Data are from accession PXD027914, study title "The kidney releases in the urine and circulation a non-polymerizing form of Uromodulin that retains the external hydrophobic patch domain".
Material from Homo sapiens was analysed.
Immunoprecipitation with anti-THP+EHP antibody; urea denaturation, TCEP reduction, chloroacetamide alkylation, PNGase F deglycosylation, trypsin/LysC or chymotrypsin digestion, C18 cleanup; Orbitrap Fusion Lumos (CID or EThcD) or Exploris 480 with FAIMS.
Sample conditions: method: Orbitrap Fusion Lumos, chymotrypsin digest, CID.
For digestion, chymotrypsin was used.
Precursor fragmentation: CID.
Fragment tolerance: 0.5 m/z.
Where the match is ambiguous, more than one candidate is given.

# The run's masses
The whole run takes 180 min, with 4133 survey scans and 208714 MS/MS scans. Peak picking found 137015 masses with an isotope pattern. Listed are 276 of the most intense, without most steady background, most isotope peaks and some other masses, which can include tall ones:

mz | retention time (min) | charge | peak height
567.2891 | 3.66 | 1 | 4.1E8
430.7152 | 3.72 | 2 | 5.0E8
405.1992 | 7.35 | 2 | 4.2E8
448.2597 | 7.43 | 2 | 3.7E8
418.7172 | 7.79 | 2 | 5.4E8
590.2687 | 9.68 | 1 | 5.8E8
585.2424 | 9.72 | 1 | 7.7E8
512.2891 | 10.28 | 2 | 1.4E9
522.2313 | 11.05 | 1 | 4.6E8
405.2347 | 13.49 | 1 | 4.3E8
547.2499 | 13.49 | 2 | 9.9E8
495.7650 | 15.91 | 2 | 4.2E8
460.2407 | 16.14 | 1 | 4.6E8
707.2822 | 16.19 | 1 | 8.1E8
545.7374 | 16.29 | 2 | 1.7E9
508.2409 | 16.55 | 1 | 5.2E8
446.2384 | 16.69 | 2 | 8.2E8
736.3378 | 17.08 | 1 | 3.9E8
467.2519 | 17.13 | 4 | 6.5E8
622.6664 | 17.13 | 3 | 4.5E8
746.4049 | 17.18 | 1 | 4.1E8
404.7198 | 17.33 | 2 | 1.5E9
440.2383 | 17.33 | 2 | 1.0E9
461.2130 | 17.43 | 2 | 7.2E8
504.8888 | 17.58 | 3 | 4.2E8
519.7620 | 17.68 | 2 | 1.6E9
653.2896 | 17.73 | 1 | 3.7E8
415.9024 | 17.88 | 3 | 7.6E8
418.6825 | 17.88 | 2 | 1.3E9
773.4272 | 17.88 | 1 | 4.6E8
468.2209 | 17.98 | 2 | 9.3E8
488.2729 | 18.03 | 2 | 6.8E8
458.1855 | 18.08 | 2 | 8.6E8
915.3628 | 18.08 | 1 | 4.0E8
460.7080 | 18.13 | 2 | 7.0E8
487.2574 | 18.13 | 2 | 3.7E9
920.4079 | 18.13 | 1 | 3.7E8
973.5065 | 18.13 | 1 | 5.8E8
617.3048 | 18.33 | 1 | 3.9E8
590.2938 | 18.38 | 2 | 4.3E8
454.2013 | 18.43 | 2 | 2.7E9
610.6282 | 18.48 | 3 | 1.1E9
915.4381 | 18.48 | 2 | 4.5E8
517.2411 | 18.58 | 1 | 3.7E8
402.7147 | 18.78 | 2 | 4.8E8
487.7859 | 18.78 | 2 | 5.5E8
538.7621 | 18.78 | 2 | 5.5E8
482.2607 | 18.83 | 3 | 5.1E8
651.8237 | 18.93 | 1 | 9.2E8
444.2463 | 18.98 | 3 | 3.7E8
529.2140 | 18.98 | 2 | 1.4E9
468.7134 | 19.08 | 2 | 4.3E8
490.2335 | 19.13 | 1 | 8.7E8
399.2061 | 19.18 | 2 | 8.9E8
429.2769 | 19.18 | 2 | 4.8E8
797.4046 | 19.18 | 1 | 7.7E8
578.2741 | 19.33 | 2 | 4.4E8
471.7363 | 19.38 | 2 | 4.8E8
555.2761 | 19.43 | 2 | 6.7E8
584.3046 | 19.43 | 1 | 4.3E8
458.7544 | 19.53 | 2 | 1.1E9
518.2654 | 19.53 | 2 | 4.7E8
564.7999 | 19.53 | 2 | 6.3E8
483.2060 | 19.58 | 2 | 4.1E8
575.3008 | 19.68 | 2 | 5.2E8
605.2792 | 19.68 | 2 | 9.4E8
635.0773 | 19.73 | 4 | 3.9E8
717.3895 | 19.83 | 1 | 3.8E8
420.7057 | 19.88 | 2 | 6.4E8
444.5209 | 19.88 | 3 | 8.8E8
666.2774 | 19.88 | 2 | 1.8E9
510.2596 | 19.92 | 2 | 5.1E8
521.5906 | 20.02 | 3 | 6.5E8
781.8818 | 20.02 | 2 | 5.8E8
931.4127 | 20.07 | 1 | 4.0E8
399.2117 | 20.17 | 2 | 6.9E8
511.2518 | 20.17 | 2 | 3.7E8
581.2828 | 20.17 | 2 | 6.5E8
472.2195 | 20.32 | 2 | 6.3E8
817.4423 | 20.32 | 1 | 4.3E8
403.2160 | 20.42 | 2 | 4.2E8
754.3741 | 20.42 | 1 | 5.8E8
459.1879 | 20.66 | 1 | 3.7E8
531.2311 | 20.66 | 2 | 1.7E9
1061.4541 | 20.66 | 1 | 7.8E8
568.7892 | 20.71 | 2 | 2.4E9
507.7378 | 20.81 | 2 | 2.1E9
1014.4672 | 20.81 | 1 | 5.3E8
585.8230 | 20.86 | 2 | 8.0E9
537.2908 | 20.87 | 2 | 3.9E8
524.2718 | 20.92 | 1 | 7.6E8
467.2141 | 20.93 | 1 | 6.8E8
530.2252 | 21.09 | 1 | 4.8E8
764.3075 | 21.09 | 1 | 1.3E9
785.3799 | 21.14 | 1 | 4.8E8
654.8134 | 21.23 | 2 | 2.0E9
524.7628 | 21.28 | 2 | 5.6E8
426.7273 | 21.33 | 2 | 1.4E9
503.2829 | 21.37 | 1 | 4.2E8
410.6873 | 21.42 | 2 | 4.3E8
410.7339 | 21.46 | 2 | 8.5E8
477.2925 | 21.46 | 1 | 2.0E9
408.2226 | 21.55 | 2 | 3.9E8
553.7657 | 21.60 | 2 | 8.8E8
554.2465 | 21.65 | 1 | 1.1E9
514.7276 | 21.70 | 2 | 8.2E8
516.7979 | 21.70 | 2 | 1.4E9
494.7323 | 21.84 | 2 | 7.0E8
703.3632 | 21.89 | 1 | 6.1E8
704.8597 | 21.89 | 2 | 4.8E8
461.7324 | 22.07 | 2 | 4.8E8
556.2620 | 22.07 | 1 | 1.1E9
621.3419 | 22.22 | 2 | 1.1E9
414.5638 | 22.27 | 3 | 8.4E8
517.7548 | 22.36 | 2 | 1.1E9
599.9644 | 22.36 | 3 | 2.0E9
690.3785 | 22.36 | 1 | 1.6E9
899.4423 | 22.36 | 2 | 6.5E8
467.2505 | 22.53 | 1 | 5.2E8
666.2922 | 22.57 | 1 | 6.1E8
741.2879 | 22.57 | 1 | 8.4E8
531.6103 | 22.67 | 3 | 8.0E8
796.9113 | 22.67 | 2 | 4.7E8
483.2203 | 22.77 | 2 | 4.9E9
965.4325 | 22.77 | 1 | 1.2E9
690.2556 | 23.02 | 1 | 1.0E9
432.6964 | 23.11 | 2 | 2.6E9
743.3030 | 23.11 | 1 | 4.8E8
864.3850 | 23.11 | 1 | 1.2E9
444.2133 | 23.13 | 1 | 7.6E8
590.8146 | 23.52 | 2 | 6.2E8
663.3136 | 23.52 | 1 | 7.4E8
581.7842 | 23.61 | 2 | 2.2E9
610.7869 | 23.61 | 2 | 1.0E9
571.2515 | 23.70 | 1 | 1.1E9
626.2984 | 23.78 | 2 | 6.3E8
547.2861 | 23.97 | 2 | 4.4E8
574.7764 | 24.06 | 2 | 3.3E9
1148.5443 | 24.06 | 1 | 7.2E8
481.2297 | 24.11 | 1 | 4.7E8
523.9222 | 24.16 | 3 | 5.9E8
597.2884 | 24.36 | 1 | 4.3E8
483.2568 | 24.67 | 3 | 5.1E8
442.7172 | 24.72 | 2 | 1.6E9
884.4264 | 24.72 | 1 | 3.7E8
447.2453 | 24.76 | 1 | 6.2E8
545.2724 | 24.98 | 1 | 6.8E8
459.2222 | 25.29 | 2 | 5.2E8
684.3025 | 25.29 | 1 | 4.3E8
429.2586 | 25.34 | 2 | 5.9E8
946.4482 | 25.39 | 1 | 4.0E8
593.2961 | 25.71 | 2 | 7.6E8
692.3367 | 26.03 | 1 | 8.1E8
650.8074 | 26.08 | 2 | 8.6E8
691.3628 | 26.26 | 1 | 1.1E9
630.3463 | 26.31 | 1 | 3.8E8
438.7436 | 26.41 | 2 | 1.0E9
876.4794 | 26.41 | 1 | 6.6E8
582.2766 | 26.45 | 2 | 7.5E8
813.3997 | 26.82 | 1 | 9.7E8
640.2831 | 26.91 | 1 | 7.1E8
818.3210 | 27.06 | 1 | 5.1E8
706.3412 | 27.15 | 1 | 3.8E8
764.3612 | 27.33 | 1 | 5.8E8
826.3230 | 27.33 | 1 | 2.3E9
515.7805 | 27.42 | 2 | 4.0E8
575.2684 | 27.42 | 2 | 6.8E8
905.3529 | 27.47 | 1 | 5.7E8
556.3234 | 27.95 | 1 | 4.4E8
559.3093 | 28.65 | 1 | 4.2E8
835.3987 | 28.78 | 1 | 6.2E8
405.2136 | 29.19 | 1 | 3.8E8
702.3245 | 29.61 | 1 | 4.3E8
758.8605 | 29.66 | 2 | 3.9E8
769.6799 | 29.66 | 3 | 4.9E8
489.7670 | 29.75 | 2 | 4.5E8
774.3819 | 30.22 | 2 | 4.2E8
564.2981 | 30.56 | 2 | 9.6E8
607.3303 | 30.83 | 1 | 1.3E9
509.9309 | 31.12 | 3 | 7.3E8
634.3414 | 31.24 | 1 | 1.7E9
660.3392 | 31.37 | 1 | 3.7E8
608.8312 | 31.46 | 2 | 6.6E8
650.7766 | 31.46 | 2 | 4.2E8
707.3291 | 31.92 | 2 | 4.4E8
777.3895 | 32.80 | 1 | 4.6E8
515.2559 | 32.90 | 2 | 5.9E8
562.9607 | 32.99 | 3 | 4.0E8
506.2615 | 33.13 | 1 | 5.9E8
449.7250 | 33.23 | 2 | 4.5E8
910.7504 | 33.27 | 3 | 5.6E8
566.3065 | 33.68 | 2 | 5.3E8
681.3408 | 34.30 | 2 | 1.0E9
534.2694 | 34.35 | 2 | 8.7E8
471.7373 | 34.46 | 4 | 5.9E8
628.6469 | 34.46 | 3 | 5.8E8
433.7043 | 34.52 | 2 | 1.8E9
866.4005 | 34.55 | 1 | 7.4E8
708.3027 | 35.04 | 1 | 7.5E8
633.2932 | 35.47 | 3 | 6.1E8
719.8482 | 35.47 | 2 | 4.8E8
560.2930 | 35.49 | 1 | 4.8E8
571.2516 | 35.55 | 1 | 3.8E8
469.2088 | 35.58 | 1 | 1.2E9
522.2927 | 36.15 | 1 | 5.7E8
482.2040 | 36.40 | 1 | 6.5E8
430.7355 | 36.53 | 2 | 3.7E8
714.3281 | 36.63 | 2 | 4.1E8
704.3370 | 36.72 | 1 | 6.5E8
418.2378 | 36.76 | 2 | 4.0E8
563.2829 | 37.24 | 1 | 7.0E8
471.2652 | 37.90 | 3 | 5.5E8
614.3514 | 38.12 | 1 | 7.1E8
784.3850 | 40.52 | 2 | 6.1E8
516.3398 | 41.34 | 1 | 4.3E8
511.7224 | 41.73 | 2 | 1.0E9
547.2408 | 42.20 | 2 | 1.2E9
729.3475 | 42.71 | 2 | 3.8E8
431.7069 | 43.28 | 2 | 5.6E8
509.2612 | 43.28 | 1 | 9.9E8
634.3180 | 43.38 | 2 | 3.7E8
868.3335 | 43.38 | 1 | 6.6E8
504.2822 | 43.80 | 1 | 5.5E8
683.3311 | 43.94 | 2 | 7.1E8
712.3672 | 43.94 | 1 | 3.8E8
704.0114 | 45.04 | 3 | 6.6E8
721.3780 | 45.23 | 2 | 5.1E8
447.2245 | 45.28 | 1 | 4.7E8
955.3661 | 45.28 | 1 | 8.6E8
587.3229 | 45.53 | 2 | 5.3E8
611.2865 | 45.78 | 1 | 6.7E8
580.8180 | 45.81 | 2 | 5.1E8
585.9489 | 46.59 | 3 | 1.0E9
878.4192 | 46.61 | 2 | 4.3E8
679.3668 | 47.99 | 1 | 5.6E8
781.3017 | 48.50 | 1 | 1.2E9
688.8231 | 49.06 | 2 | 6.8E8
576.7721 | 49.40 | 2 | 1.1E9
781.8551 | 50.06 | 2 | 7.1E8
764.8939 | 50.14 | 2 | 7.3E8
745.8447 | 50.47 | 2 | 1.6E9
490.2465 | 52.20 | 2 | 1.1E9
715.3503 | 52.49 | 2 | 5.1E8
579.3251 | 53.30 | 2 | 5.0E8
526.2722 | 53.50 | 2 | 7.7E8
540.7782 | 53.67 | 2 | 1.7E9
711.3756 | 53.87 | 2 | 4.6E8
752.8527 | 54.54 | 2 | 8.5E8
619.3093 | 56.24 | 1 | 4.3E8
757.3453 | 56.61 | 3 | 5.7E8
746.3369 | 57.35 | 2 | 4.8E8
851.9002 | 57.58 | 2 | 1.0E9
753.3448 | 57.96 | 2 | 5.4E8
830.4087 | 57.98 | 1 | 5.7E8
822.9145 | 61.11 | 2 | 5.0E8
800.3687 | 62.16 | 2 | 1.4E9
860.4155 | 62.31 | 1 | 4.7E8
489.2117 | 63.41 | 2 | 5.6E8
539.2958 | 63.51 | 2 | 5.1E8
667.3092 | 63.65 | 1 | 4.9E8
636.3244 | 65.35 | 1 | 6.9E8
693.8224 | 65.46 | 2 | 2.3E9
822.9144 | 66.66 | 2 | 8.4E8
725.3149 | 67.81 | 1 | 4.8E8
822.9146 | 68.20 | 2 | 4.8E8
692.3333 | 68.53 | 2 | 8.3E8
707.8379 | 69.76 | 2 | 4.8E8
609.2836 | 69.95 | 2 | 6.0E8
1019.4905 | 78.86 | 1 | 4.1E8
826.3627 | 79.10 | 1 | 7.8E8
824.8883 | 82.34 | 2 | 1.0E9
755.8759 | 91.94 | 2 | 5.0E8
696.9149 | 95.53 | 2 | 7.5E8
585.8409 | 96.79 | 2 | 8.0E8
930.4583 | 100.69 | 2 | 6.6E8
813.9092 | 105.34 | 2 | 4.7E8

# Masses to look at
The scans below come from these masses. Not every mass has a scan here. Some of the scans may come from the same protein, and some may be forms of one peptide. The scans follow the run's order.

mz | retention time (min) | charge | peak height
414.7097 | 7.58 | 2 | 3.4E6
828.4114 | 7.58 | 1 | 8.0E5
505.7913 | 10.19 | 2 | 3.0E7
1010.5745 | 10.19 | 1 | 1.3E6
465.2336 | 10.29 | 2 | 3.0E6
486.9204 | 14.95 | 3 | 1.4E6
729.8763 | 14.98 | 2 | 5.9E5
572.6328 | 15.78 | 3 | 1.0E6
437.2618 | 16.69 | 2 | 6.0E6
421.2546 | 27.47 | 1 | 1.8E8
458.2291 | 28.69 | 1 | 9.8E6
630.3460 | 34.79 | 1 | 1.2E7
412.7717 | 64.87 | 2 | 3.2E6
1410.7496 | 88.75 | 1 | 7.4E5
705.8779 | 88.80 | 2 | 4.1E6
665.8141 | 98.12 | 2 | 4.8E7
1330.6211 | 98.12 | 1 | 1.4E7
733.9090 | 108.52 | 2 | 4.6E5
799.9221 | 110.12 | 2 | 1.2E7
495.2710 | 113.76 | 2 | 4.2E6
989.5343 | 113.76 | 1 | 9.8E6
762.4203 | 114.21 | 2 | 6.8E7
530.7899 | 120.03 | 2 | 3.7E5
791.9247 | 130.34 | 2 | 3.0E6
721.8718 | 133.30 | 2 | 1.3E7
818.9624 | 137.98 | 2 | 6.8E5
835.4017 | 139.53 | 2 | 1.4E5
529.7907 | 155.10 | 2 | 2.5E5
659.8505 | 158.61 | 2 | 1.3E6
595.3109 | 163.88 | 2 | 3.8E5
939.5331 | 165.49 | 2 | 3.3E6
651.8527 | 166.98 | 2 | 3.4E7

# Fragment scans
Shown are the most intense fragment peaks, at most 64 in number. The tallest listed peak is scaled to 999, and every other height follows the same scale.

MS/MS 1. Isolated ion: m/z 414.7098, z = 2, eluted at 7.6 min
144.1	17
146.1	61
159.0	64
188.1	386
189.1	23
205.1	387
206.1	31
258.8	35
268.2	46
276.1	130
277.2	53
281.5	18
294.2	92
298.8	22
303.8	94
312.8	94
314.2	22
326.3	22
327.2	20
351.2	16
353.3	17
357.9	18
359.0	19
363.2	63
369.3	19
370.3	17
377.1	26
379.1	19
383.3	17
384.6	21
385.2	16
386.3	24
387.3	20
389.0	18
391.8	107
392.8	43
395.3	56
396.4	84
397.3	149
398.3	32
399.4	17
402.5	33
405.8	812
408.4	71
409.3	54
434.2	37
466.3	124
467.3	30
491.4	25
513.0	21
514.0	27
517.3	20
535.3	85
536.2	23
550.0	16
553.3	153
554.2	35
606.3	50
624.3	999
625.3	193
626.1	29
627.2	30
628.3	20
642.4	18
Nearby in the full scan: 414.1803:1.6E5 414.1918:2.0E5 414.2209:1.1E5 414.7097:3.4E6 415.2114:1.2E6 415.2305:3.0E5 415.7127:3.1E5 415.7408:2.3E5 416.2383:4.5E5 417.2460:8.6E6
Labelled peaks:
205.1 y1
276.1 y2
363.2 y3
434.2 y4
535.3 y5
294.2 b2
395.3 b3
466.3 b4
553.3 b5
624.3 b6
312.8 b6++
188.1 y1-NH3
517.3 y5-H2O
606.3 b6-H2O
405.8 parent-H2O++
467.3 b4 iso1
554.2 b5 iso1
625.3 b6 iso1
Assignment: RHTASAW
P(correct): 0.99
Runners-up: -
Source protein: N-acetylmuramoyl-L-alanine amidase (PGLYRP2, Q96PD5)

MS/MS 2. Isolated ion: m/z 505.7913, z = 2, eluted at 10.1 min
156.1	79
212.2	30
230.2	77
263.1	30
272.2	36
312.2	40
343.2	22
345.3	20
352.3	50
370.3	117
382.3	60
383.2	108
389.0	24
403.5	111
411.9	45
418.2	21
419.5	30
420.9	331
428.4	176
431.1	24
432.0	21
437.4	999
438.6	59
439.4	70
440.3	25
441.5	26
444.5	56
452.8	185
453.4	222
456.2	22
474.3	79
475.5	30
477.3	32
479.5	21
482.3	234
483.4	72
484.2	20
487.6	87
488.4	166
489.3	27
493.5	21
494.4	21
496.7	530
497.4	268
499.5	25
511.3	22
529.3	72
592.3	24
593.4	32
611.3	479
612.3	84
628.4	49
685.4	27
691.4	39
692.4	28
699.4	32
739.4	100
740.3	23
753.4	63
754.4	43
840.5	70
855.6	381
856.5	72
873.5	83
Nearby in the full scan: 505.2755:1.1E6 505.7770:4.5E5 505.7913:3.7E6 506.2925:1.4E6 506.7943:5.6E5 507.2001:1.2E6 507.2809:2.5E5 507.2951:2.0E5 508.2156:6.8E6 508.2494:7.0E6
Labelled peaks:
156.1 y1
312.2 y2
383.2 y3
482.3 y4
611.3 y5
739.4 y6
370.3 y6++
840.5 y7
420.9 y7++
477.3 y8++
272.2 b3
529.3 b5
628.4 b6
699.4 b7
855.6 b8
428.4 b8++
593.4 y5-H2O
382.3 b4-H2O
511.3 b5-H2O
496.7 parent-H2O++
483.4 y4 iso1
612.3 y5 iso1
740.3 y6 iso1
856.5 b8 iso1
Assignment: GLTKEVARH
P(correct): 0.99
Runners-up: -
Source protein: N-acetylmuramoyl-L-alanine amidase (PGLYRP2, Q96PD5)

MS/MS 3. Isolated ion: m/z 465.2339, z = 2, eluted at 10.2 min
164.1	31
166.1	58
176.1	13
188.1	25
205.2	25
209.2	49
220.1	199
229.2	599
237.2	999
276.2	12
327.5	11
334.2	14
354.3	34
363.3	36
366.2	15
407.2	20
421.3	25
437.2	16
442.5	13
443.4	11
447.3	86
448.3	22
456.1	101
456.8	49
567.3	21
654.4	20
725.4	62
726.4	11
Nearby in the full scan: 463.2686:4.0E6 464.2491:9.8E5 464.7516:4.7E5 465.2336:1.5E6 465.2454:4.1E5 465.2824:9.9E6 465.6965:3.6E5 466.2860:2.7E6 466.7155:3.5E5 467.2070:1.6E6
Relative to scan 1, the neutral mass is about 101.05 Da heavier. Recurring here: scan 1's y1 and y2. Moved by the same mass: that scan's b4 to 567.3 (b5 here), b6 to 725.4 (b7 here).
Labelled peaks:
205.2 y1
276.2 y2
567.3 b5
725.4 b7
188.1 y1-NH3
456.1 parent-H2O++
726.4 b7 iso1
Assignment: TRHTASAW
P(correct): 0.80
Runners-up: -
Source protein: N-acetylmuramoyl-L-alanine amidase (PGLYRP2, Q96PD5), if the peptide is right

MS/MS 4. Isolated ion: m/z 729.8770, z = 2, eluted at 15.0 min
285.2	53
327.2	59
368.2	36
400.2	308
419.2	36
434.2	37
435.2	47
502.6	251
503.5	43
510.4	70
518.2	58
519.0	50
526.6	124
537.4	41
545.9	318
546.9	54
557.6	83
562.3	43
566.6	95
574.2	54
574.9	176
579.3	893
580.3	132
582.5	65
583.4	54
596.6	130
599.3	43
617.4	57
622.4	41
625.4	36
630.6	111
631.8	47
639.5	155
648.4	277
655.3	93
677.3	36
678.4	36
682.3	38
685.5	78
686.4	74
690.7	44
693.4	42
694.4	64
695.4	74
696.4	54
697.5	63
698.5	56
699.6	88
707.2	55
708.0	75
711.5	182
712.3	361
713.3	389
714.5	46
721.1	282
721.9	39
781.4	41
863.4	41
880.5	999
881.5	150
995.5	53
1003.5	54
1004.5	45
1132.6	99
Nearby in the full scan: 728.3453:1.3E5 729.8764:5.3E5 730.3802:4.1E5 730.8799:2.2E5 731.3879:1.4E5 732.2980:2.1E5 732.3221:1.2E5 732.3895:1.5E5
Labelled peaks:
625.4 y5
781.4 y6
880.5 y7
995.5 y8
1132.6 y9
327.2 b3
579.3 b5
574.9 b10++
639.5 b11++
863.4 y7-NH3
562.3 b5-NH3
1003.5 b9-NH3
721.1 parent-H2O++
580.3 b5 iso1
881.5 y7 iso1
Assignment: VARHDVREGKEY
P(correct): 0.99
Runners-up: -
Source protein: N-acetylmuramoyl-L-alanine amidase (PGLYRP2, Q96PD5)

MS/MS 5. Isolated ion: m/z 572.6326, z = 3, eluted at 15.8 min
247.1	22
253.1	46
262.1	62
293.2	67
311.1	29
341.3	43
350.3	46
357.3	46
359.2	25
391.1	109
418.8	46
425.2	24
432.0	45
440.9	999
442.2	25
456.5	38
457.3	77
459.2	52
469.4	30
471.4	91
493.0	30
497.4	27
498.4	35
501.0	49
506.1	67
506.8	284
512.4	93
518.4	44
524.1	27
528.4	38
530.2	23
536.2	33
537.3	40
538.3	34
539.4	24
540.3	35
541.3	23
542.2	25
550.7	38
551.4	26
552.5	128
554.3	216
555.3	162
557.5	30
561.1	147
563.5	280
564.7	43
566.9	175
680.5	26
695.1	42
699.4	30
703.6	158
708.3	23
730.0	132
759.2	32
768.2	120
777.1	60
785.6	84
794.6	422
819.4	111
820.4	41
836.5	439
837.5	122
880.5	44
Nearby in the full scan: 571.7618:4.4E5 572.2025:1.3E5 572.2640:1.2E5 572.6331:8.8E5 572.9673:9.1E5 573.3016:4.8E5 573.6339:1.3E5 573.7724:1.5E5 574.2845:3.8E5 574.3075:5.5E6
Compared with scan 4, the neutral mass is about 257.14 Da heavier. Shared peaks include that scan's y7. Moved by the same mass, divided by the ion's charge: scan 4's b5 to 836.5 (b7 here), b10++ to 703.6 (b12++ here), b11++ to 768.2 (b13++ here).
Labelled peaks:
311.1 y2
391.1 y6++
880.5 y7
440.9 y7++
498.4 y8++
730.0 y12++
794.6 y13++
357.3 b3
836.5 b7
703.6 b12++
768.2 b13++
512.4 b13+++
785.6 y13-H2O++
819.4 b7-NH3
820.4 b7-NH3 iso1
837.5 b7 iso1
Assignment: KEVARHDVREGKEY
P(correct): 0.99
Runners-up: -
Source protein: N-acetylmuramoyl-L-alanine amidase (PGLYRP2, Q96PD5)

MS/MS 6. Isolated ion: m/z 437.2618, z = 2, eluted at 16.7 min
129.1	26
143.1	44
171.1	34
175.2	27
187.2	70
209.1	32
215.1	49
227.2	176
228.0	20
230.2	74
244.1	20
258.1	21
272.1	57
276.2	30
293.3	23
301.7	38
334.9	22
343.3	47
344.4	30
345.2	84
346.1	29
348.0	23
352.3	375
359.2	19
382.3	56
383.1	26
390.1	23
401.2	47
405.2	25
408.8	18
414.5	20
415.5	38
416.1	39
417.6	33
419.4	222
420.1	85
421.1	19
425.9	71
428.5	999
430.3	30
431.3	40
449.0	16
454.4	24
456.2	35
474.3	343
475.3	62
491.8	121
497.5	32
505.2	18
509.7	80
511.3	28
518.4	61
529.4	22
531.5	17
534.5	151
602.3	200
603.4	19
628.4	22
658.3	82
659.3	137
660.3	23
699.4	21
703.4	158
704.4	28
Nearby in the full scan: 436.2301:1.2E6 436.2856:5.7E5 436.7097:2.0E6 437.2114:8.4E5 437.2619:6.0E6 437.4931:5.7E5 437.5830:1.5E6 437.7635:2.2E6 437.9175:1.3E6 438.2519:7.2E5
Relative to scan 2, this peptide measures about 137.06 Da lighter. Recurring here: that scan's b3, b6 and b7. Shifted by that mass: that scan's y2 to 175.2 (y1 here), y4 to 345.2 (y3 here), y5 to 474.3 (y4 here), y6 to 602.3 (y5 here), y7 to 703.4 (y6 here).
Labelled peaks:
175.2 y1
345.2 y3
474.3 y4
602.3 y5
703.4 y6
352.3 y6++
171.1 b2
272.1 b3
628.4 b6
699.4 b7
456.2 y4-H2O
382.3 b4-H2O
511.3 b5-H2O
143.1 a2
428.5 parent-H2O++
475.3 y4 iso1
603.4 y5 iso1
704.4 y6 iso1
Assignment: GLTKEVAR
P(correct): 0.99
Runners-up: -
Source protein: N-acetylmuramoyl-L-alanine amidase (PGLYRP2, Q96PD5)

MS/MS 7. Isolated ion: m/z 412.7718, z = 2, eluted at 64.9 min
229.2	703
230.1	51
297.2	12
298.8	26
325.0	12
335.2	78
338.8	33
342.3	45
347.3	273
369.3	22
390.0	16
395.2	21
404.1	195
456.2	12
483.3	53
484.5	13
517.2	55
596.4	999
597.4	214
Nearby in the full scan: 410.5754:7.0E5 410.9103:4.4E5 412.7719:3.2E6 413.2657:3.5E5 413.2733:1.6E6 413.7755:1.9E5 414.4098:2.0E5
Labelled peaks:
229.2 y2
342.3 y3
369.3 b3
483.3 b4
596.4 b5
298.8 b5++
347.3 b6++
484.5 b4 iso1
597.4 b5 iso1
Assignment: RVINLPL
P(correct): 0.90
Runners-up: -
Source protein: N-acetylmuramoyl-L-alanine amidase (PGLYRP2, Q96PD5)

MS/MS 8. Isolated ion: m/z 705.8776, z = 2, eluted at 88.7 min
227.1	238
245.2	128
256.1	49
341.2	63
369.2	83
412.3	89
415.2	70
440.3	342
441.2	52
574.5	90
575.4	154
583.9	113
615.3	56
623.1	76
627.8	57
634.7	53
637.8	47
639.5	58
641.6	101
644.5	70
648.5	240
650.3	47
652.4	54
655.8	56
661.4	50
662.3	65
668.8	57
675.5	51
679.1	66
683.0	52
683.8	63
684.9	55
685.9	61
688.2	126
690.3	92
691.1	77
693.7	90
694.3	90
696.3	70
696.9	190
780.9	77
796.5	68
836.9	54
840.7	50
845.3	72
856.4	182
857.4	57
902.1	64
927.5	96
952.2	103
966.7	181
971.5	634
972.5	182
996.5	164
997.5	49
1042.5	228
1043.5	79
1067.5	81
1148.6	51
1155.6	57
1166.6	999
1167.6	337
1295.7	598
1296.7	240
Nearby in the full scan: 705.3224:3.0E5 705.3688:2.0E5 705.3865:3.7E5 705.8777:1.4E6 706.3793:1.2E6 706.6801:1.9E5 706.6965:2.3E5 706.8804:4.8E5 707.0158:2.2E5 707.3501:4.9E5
Labelled peaks:
245.2 y2
415.2 y4
615.3 y6
971.5 y10
1042.5 y11
1155.6 y12
256.1 b3
369.2 b4
440.3 b5
652.4 b7
796.5 b9
996.5 b11
1067.5 b12
1166.6 b13
1295.7 b14
227.1 y2-H2O
856.4 y9-H2O
1148.6 b13-H2O
341.2 a4
412.3 a5
696.9 parent-H2O++
441.2 b5 iso1
857.4 y9-H2O iso1
972.5 y10 iso1
997.5 b11 iso1
1043.5 y11 iso1
1167.6 b13 iso1
1296.7 b14 iso1
Assignment: GVVLAPDGSTVAVEP
P(correct): 0.99
Runners-up: -
Source protein: N-acetylmuramoyl-L-alanine amidase (PGLYRP2, Q96PD5)

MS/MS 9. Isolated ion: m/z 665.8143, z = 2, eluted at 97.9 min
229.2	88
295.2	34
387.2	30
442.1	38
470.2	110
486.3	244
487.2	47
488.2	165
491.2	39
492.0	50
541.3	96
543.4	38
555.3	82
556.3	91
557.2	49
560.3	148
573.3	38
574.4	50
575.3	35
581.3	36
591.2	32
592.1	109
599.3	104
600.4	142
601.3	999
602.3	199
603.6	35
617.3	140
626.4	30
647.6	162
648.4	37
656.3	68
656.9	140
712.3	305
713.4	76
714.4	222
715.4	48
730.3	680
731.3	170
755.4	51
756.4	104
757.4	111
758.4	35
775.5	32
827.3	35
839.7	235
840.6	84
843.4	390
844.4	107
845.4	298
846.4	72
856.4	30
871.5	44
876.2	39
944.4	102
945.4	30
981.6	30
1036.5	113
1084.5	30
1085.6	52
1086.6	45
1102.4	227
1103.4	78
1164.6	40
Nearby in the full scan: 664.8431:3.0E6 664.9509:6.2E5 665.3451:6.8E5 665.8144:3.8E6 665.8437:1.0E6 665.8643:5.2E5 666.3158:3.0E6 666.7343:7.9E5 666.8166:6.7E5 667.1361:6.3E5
Labelled peaks:
229.2 y2
486.3 y4
601.3 y5
714.4 y6
843.4 y7
944.4 y8
387.2 b4
488.2 b5
617.3 b6
730.3 b7
845.4 b8
1102.4 b10
470.2 b5-H2O
599.3 b6-H2O
712.3 b7-H2O
827.3 b8-H2O
1084.5 b10-H2O
1085.6 b10-NH3
656.9 parent-H2O++
487.2 y4 iso1
602.3 y5 iso1
715.4 y6 iso1
731.3 b7 iso1
844.4 y7 iso1
846.4 b8 iso1
945.4 y8 iso1
1086.6 b10-NH3 iso1
1103.4 b10 iso1
Assignment: SLN[+0.9840]ATELDPC[+57.0215]PL
P(correct): 0.90
Runners-up: -
Source protein: N-acetylmuramoyl-L-alanine amidase (PGLYRP2, Q96PD5)

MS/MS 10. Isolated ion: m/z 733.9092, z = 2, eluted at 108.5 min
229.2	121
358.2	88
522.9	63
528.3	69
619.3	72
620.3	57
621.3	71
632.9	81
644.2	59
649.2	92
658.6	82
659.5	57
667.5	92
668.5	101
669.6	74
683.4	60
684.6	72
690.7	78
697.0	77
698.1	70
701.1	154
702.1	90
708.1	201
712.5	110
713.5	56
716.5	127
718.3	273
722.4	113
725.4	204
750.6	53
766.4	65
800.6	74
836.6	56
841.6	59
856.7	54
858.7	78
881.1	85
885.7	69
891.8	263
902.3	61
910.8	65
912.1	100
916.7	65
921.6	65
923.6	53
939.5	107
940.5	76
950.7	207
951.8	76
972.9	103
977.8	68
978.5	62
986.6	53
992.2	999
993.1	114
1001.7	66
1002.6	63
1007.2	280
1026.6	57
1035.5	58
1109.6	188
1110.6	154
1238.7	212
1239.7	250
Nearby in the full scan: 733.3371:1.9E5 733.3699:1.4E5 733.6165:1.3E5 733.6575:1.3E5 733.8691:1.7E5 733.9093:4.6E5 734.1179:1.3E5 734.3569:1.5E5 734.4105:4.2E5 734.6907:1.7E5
Labelled peaks:
229.2 y2
358.2 y3
528.3 y5
939.5 b10
1109.6 b12
1238.7 b13
921.6 b10-H2O
940.5 b10 iso1
1110.6 b12 iso1
Assignment: VVLAPDGSTVAVEPL
P(correct): 0.60
Runners-up: -
Source protein: N-acetylmuramoyl-L-alanine amidase (PGLYRP2, Q96PD5), if the peptide is right

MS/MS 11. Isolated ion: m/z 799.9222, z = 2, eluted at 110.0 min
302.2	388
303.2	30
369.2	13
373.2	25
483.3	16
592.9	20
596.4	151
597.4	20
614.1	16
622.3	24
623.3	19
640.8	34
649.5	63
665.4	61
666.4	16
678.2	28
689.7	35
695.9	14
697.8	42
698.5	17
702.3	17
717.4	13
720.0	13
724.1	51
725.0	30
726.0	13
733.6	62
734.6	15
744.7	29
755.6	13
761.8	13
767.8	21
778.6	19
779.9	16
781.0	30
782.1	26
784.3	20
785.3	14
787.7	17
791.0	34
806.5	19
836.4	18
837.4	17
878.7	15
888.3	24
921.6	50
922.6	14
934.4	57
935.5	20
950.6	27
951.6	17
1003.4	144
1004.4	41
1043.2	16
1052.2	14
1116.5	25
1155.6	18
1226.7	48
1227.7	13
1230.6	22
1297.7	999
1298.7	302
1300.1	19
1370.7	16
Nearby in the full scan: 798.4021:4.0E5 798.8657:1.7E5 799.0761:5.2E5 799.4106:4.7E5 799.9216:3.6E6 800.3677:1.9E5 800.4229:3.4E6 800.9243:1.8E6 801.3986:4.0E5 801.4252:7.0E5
Relative to scan 7, the neutral mass is about 774.30 Da heavier. The peaks in common include scan 7's b5. Shifted by that mass: that scan's y2 to 1003.4 (y9 here), y3 to 1116.5 (y10 here).
Labelled peaks:
302.2 y2
373.2 y3
678.2 y6
1003.4 y9
1116.5 y10
1230.6 y11
596.4 b5
806.5 b7
921.6 b8
1155.6 b10
1226.7 b11
1297.7 b12
697.8 b13++
665.4 a6
791.0 parent-H2O++
597.4 b5 iso1
922.6 b8 iso1
1004.4 y9 iso1
1227.7 b11 iso1
1298.7 b12 iso1
Assignment: RVINLPLDSM[+15.9949]AAPW
P(correct): 0.99
Runners-up: -
Source protein: N-acetylmuramoyl-L-alanine amidase (PGLYRP2, Q96PD5)

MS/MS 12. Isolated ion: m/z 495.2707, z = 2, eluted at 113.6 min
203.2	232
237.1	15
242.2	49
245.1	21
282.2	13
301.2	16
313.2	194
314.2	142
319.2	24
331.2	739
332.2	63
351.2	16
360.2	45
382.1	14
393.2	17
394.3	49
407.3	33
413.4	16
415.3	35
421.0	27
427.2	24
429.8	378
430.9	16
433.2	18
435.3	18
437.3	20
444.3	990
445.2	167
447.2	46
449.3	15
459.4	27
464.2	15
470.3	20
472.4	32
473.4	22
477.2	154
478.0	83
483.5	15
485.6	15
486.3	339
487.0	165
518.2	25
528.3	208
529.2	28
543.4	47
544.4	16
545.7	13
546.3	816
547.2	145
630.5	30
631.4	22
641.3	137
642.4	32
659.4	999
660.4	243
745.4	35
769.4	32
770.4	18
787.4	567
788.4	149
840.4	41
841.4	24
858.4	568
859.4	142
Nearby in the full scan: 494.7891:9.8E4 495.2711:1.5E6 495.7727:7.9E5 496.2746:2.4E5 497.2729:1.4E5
Labelled peaks:
203.2 y2
331.2 y3
444.3 y4
543.4 y5
630.5 y6
745.4 y7
245.1 b2
360.2 b3
447.2 b4
546.3 b5
659.4 b6
787.4 b7
858.4 b8
313.2 y3-H2O
427.2 y4-NH3
528.3 b5-H2O
641.3 b6-H2O
769.4 b7-H2O
840.4 b8-H2O
486.3 parent-H2O++
445.2 y4 iso1
529.2 b5-H2O iso1
544.4 y5 iso1
547.2 b5 iso1
660.4 b6 iso1
788.4 b7 iso1
859.4 b8 iso1
Assignment: LMDSVIQAL
P(correct): 0.99
Runners-up: -
Source protein: N-acetylmuramoyl-L-alanine amidase (PGLYRP2, Q96PD5)

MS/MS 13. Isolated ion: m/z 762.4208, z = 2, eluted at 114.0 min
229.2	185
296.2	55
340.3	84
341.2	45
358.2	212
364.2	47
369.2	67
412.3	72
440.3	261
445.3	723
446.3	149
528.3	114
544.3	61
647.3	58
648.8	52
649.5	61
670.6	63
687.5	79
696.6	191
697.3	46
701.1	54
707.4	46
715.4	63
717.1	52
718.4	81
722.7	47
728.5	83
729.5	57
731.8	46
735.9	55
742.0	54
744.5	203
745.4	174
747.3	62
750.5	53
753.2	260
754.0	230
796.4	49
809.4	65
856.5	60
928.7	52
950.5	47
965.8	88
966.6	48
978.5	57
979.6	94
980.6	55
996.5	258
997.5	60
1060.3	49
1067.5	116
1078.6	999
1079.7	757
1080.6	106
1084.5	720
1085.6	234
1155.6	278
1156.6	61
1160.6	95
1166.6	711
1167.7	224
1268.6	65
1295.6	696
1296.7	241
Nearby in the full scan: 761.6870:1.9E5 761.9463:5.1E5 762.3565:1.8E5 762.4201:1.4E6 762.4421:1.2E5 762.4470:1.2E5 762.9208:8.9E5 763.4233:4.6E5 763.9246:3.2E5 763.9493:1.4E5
Relative to scan 8, the neutral mass is about 113.09 Da heavier. Recurring here: scan 8's b4, b5, b9, b11, b12, b13 and b14. Moved by the same mass: that scan's y2 to 358.2 (y3 here), y4 to 528.3 (y5 here), y6 to 728.5 (y7 here), y10 to 1084.5 (y11 here), y11 to 1155.6 (y12 here).
Labelled peaks:
229.2 y2
358.2 y3
528.3 y5
728.5 y7
1084.5 y11
1155.6 y12
1268.6 y13
369.2 b4
440.3 b5
796.4 b9
996.5 b11
1067.5 b12
1166.6 b13
1295.6 b14
340.3 y3-H2O
978.5 b11-H2O
412.3 a5
997.5 b11 iso1
1085.6 y11 iso1
1156.6 y12 iso1
1167.7 b13 iso1
1296.7 b14 iso1
Assignment: GVVLAPDGSTVAVEPL
P(correct): 0.99
Runners-up: -
Source protein: N-acetylmuramoyl-L-alanine amidase (PGLYRP2, Q96PD5)

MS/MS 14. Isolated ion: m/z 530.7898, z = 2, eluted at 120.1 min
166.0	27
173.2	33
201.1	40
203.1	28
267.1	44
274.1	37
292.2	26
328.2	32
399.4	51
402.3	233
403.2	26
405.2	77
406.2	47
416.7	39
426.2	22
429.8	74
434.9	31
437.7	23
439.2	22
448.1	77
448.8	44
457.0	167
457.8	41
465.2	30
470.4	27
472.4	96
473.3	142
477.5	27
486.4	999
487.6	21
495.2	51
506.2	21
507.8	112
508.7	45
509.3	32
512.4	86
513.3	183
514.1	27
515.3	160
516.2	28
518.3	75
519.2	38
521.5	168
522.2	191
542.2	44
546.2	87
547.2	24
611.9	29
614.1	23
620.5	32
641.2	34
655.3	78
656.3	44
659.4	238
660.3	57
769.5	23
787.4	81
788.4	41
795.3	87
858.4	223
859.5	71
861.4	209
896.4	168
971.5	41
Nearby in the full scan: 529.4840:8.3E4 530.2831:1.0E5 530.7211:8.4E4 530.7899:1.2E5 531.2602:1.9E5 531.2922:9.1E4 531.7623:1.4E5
Relative to scan 12, the neutral mass is about 71.04 Da heavier. Recurring here: that scan's b5, b6, b7 and b8. Moved by the same mass: scan 12's y2 to 274.1 (y3 here), y3 to 402.3 (y4 here), y4 to 515.3 (y5 here).
Labelled peaks:
203.1 y2
274.1 y3
402.3 y4
515.3 y5
546.2 b5
659.4 b6
787.4 b7
858.4 b8
971.5 b9
641.2 b6-H2O
521.5 parent-H2O++
403.2 y4 iso1
516.2 y5 iso1
547.2 b5 iso1
660.3 b6 iso1
788.4 b7 iso1
859.5 b8 iso1
Assignment: LMDSVIQALA
P(correct): 0.99
Runners-up: -
Source protein: N-acetylmuramoyl-L-alanine amidase (PGLYRP2, Q96PD5)

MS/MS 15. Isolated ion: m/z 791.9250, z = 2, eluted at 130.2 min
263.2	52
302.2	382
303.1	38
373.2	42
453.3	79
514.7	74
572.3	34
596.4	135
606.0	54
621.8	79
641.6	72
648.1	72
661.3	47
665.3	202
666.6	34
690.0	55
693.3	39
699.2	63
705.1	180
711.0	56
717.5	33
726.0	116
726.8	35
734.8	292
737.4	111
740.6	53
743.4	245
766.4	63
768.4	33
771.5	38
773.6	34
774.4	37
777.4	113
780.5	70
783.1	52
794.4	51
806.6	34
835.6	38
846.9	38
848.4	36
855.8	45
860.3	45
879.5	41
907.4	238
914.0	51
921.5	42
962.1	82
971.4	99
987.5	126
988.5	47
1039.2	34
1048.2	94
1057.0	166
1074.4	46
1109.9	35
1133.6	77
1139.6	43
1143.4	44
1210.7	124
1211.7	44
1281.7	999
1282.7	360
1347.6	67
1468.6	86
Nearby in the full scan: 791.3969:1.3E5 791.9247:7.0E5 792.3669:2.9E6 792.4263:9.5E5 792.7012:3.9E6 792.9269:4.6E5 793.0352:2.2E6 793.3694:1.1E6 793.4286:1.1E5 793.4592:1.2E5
Compared with scan 11, the neutral mass is about 15.99 Da lighter. Shared peaks include scan 11's b5, b7, b8, y2 and y3. Shifted by that mass: scan 11's b10 to 1139.6, b11 to 1210.7, b12 to 1281.7, y9 to 987.5.
Labelled peaks:
302.2 y2
373.2 y3
777.4 y7
987.5 y9
596.4 b5
693.3 b6
806.6 b7
921.5 b8
1139.6 b10
1210.7 b11
1281.7 b12
665.3 a6
783.1 parent-H2O++
988.5 y9 iso1
1211.7 b11 iso1
1282.7 b12 iso1
Assignment: RVINLPLDSMAAPW
P(correct): 0.99
Runners-up: -
Source protein: N-acetylmuramoyl-L-alanine amidase (PGLYRP2, Q96PD5)

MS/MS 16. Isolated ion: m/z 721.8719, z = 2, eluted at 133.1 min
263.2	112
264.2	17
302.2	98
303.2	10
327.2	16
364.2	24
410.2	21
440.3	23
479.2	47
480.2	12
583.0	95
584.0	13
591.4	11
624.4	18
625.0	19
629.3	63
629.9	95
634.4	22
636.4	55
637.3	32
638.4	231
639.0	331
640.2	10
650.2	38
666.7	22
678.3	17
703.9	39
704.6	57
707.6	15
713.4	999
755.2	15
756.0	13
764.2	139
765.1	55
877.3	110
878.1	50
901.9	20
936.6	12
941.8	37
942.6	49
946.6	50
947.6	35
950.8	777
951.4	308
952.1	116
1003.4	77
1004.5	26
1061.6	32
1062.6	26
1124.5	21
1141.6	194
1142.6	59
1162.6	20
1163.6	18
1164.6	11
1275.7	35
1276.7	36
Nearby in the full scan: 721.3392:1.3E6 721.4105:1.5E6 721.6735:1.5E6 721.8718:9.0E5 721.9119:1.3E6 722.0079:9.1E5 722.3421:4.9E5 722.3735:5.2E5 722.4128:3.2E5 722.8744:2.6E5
Against scan 11, this peptide measures about 156.10 Da lighter. The peaks in common include scan 11's y2 and y9. Moved by the same mass: that scan's b5 to 440.3 (b4 here), b12 to 1141.6 (b11 here).
Labelled peaks:
302.2 y2
1003.4 y9
440.3 b4
1141.6 b11
1124.5 b11-NH3
1004.5 y9 iso1
1142.6 b11 iso1
Assignment: VINLPLDSM[+15.9949]AAPW
P(correct): 0.75
Runners-up: -
Source protein: N-acetylmuramoyl-L-alanine amidase (PGLYRP2, Q96PD5), if the peptide is right

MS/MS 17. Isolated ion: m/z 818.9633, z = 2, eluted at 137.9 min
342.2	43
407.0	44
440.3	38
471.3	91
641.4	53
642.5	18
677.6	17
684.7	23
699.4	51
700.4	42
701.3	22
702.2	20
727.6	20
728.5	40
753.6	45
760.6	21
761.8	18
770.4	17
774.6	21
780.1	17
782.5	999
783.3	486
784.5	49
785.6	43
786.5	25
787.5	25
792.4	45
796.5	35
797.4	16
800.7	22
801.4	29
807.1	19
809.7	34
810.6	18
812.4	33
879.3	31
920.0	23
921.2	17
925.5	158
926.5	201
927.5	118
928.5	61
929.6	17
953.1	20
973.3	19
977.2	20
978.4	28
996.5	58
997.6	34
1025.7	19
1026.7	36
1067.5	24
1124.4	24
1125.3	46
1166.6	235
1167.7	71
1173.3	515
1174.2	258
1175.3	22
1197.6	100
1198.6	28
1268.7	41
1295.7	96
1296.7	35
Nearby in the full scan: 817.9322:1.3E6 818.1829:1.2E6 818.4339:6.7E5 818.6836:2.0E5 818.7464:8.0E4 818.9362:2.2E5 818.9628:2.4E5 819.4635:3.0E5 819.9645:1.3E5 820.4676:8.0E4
Compared with scan 13, this peptide measures about 113.09 Da heavier. Shared peaks include that scan's b5, b9, b11, b12, b13 and b14. Shifted by that mass: scan 13's y2 to 342.2 (y3 here), y3 to 471.3 (y4 here), y5 to 641.4 (y6 here), y11 to 1197.6 (y12 here), y12 to 1268.7 (y13 here).
Labelled peaks:
342.2 y3
471.3 y4
641.4 y6
1197.6 y12
1268.7 y13
440.3 b5
796.5 b9
996.5 b11
1067.5 b12
1166.6 b13
1295.7 b14
642.5 y6 iso1
797.4 b9 iso1
997.6 b11 iso1
1167.7 b13 iso1
1198.6 y12 iso1
1296.7 b14 iso1
Assignment: GVVLAPDGSTVAVEPLL
P(correct): 0.99
Runners-up: -
Source protein: N-acetylmuramoyl-L-alanine amidase (PGLYRP2, Q96PD5)

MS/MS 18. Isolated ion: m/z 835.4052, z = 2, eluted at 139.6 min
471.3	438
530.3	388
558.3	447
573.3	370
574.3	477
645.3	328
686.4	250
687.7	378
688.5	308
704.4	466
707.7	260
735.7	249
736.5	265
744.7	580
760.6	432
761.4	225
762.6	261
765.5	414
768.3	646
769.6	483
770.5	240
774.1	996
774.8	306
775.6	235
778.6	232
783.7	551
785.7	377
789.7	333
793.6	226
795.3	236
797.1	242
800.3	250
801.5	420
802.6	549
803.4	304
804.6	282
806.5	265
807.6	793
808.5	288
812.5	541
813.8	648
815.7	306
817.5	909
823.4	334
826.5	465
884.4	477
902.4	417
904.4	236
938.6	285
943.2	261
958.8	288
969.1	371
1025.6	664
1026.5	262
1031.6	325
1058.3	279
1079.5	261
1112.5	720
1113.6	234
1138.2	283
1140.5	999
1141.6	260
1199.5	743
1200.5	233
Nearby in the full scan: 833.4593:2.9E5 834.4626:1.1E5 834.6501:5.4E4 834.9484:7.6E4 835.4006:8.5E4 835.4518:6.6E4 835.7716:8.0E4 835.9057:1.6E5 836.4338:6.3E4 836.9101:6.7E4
Labelled peaks:
471.3 y4
558.3 y5
768.3 y7
1025.6 y9
1140.5 y10
530.3 b5
645.3 b6
902.4 b8
1112.5 b10
1199.5 b11
826.5 parent-H2O++
1026.5 y9 iso1
1113.6 b10 iso1
1141.6 y10 iso1
1200.5 b11 iso1
Assignment: N[+0.9840]ATELDPC[+57.0215]PLSPELL
P(correct): 0.80
Runners-up: -
Source protein: N-acetylmuramoyl-L-alanine amidase (PGLYRP2, Q96PD5), if the peptide is right

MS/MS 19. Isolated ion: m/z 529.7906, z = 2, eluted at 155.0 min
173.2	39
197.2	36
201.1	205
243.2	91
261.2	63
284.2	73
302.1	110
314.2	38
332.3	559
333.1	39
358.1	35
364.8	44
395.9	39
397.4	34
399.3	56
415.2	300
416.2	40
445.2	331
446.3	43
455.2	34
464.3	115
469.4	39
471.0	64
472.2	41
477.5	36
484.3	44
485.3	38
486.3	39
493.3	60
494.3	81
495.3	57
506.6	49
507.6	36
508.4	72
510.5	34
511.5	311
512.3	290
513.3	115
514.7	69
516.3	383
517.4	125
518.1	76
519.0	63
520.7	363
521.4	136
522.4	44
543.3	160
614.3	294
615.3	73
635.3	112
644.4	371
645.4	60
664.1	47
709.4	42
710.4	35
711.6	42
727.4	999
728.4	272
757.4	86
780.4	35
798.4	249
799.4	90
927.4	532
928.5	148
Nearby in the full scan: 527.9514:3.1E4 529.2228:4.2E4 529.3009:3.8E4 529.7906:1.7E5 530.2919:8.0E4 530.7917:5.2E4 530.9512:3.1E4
Labelled peaks:
261.2 y2
332.3 y3
445.2 y4
516.3 y5
644.4 y6
757.4 y7
302.1 b3
415.2 b4
543.3 b5
614.3 b6
727.4 b7
798.4 b8
927.4 b9
243.2 y2-H2O
314.2 y3-H2O
284.2 b3-H2O
709.4 b7-H2O
780.4 b8-H2O
520.7 parent-H2O++
416.2 b4 iso1
446.3 y4 iso1
517.4 y5 iso1
615.3 b6 iso1
645.4 y6 iso1
728.4 b7 iso1
799.4 b8 iso1
928.5 b9 iso1
Assignment: DSVIQALAEL
P(correct): 0.99
Runners-up: -
Source protein: N-acetylmuramoyl-L-alanine amidase (PGLYRP2, Q96PD5)

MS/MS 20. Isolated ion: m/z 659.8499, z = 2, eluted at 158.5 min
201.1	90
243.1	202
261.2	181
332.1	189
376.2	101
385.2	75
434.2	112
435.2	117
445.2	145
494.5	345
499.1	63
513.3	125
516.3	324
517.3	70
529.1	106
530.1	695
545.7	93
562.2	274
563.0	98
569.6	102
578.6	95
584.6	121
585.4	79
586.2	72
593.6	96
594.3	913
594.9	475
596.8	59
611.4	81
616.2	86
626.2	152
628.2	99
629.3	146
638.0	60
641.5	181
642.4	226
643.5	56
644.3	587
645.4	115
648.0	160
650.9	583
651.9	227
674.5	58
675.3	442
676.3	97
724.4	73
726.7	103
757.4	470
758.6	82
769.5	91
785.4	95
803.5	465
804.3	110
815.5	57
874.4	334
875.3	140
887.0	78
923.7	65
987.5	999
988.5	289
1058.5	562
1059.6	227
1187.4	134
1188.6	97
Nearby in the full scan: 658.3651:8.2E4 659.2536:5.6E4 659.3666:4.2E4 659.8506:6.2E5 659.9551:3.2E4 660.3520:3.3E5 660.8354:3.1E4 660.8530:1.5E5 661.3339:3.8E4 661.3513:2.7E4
Relative to scan 19, the neutral mass is about 260.12 Da heavier. Shared peaks include that scan's y3, y4, y5, y6 and y7. Shifted by that mass: scan 19's b3 to 562.2 (b5 here), b4 to 675.3 (b6 here), b5 to 803.5 (b7 here), b6 to 874.4 (b8 here), b7 to 987.5 (b9 here).
Labelled peaks:
332.1 y3
445.2 y4
516.3 y5
644.3 y6
757.4 y7
376.2 b3
562.2 b5
675.3 b6
803.5 b7
874.4 b8
987.5 b9
243.1 b2-H2O
785.4 b7-H2O
435.2 a4
261.2 y2 or b2
1058.5 y10 or b10
650.9 parent-H2O++
517.3 y5 iso1
563.0 b5 iso1
645.4 y6 iso1
676.3 b6 iso1
804.3 b7 iso1
875.3 b8 iso1
988.5 b9 iso1
Assignment: LM[+15.9949]DSVIQALAEL
P(correct): 0.99
Runners-up: -
Source protein: N-acetylmuramoyl-L-alanine amidase (PGLYRP2, Q96PD5)

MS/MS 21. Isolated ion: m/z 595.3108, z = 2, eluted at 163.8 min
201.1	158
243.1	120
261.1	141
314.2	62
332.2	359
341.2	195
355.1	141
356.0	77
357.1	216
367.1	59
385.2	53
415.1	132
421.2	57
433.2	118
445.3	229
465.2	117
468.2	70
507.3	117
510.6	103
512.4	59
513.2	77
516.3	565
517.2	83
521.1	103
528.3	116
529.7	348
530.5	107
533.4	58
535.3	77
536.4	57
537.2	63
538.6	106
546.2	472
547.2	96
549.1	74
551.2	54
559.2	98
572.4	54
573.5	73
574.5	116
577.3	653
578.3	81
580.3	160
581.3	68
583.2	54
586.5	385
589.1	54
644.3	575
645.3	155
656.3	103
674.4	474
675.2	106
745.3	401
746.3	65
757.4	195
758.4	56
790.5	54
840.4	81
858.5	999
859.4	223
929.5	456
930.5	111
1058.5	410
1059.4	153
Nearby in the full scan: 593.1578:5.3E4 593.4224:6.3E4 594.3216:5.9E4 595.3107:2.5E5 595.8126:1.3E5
Relative to scan 19, the neutral mass is about 131.04 Da heavier. The peaks in common include scan 19's y2, y3, y4, y5, y6 and y7. Shifted by that mass: scan 19's b3 to 433.2 (b4 here), b4 to 546.2 (b5 here), b5 to 674.4 (b6 here), b6 to 745.3 (b7 here), b7 to 858.5 (b8 here).
Labelled peaks:
261.1 y2
332.2 y3
445.3 y4
516.3 y5
644.3 y6
757.4 y7
433.2 b4
546.2 b5
674.4 b6
745.3 b7
858.5 b8
929.5 b9
243.1 y2-H2O
314.2 y3-H2O
415.1 b4-H2O
528.3 b5-H2O
656.3 b6-H2O
840.4 b8-H2O
1058.5 y10 or b10
586.5 parent-H2O++
517.2 y5 iso1
547.2 b5 iso1
645.3 y6 iso1
675.2 b6 iso1
746.3 b7 iso1
758.4 y7 iso1
859.4 b8 iso1
930.5 b9 iso1
Assignment: MDSVIQALAEL
P(correct): 0.95
Runners-up: -
Source protein: N-acetylmuramoyl-L-alanine amidase (PGLYRP2, Q96PD5)

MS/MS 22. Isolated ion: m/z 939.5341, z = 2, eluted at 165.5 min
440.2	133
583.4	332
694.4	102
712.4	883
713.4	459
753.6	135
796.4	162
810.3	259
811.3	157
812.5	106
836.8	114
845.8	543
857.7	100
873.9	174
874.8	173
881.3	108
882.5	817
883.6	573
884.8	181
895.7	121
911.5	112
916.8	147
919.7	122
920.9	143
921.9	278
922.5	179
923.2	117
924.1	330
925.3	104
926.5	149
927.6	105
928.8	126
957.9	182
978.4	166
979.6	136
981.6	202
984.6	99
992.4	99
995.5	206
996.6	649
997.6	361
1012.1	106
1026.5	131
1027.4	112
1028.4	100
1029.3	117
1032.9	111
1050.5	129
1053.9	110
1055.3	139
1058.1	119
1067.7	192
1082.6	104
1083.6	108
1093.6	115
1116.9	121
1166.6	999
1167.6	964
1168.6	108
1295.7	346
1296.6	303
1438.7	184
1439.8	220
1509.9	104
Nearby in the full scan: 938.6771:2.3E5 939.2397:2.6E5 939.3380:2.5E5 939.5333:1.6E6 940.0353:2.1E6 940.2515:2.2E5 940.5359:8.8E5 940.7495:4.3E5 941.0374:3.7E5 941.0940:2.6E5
Against scan 17, the neutral mass is about 241.14 Da heavier. The peaks in common include that scan's b5, b9, b11, b12, b13 and b14. Shifted by that mass: scan 17's y3 to 583.4 (y6 here), y4 to 712.4 (y7 here), y6 to 882.5 (y9 here), y12 to 1438.7 (y15 here), y13 to 1509.9 (y16 here).
Labelled peaks:
583.4 y6
712.4 y7
882.5 y9
981.6 y10
1082.6 y11
1438.7 y15
1509.9 y16
440.2 b5
796.4 b9
996.6 b11
1067.7 b12
1166.6 b13
1295.7 b14
694.4 y7-H2O
713.4 y7 iso1
883.6 y9 iso1
997.6 b11 iso1
1296.6 b14 iso1
Assignment: GVVLAPDGSTVAVEPLLAGL
P(correct): 0.90
Runners-up: -
Source protein: N-acetylmuramoyl-L-alanine amidase (PGLYRP2, Q96PD5)

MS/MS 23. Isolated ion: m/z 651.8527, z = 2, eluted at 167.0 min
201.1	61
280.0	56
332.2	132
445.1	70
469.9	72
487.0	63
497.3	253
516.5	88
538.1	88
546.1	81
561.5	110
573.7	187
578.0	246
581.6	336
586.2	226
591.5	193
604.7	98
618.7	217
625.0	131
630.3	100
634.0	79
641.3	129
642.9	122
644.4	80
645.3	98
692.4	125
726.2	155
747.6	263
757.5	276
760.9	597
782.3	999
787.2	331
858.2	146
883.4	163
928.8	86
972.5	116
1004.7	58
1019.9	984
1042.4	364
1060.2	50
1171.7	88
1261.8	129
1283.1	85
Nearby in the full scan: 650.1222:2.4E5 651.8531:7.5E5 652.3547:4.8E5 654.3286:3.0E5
Compared with scan 20, the neutral mass is about 15.99 Da lighter. Recurring here: scan 20's y3, y4, y6 and y7. Moved by the same mass: that scan's b5 to 546.1, b7 to 787.2, b8 to 858.2.
Labelled peaks:
332.2 y3
445.1 y4
644.4 y6
757.5 y7
546.1 b5
787.2 b7
858.2 b8
1042.4 b10
1171.7 b11
641.3 b6-H2O
642.9 parent-H2O++
Assignment: LMDSVIQALAEL
P(correct): 0.99
Runners-up: -
Source protein: N-acetylmuramoyl-L-alanine amidase (PGLYRP2, Q96PD5)

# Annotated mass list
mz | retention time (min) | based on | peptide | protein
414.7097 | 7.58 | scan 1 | RHTASAW | PGLYRP2
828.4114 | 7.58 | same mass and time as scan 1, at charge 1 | RHTASAW | PGLYRP2
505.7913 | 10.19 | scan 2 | GLTKEVARH | PGLYRP2
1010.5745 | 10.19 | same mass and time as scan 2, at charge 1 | GLTKEVARH | PGLYRP2
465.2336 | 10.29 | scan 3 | TRHTASAW (uncertain) | PGLYRP2, if the peptide is right
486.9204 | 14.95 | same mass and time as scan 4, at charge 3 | VARHDVREGKEY | PGLYRP2
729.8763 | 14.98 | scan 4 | VARHDVREGKEY | PGLYRP2
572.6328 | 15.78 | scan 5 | KEVARHDVREGKEY | PGLYRP2
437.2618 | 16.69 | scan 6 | GLTKEVAR | PGLYRP2
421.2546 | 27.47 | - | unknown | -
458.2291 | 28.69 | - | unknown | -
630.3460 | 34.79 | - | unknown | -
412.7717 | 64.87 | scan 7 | RVINLPL | PGLYRP2
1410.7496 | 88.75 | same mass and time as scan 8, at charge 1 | GVVLAPDGSTVAVEP | PGLYRP2
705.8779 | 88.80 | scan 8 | GVVLAPDGSTVAVEP | PGLYRP2
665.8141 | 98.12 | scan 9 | SLN[+0.9840]ATELDPC[+57.0215]PL | PGLYRP2
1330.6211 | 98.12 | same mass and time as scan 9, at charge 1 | SLN[+0.9840]ATELDPC[+57.0215]PL | PGLYRP2
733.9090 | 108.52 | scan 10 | VVLAPDGSTVAVEPL (uncertain) | PGLYRP2, if the peptide is right
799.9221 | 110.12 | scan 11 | RVINLPLDSM[+15.9949]AAPW | PGLYRP2
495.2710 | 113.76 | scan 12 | LMDSVIQAL | PGLYRP2
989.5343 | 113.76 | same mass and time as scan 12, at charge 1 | LMDSVIQAL | PGLYRP2
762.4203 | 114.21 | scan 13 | GVVLAPDGSTVAVEPL | PGLYRP2
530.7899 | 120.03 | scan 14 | LMDSVIQALA | PGLYRP2
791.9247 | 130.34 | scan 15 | RVINLPLDSMAAPW | PGLYRP2
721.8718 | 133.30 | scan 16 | VINLPLDSM[+15.9949]AAPW (uncertain) | PGLYRP2, if the peptide is right
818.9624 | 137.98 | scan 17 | GVVLAPDGSTVAVEPLL | PGLYRP2
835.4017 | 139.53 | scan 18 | N[+0.9840]ATELDPC[+57.0215]PLSPELL (uncertain) | PGLYRP2, if the peptide is right
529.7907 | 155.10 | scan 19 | DSVIQALAEL | PGLYRP2
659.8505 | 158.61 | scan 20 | LM[+15.9949]DSVIQALAEL | PGLYRP2
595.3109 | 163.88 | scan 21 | MDSVIQALAEL | PGLYRP2
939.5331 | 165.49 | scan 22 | GVVLAPDGSTVAVEPLLAGL | PGLYRP2
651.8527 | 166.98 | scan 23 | LMDSVIQALAEL | PGLYRP2

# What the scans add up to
- Scans 1, 2, 4, 5, 6, 7, 8, 9, 11, 12, 13, 14, 15, 17, 19, 20, 21, 22 and 23: 17 peptides of N-acetylmuramoyl-L-alanine amidase (PGLYRP2, Q96PD5). These scans cover residues 26-37, 47-53, 75-86, 92-128 and 136-149 of its 576 residues. Scans 3, 10, 16 and 18 may belong here too.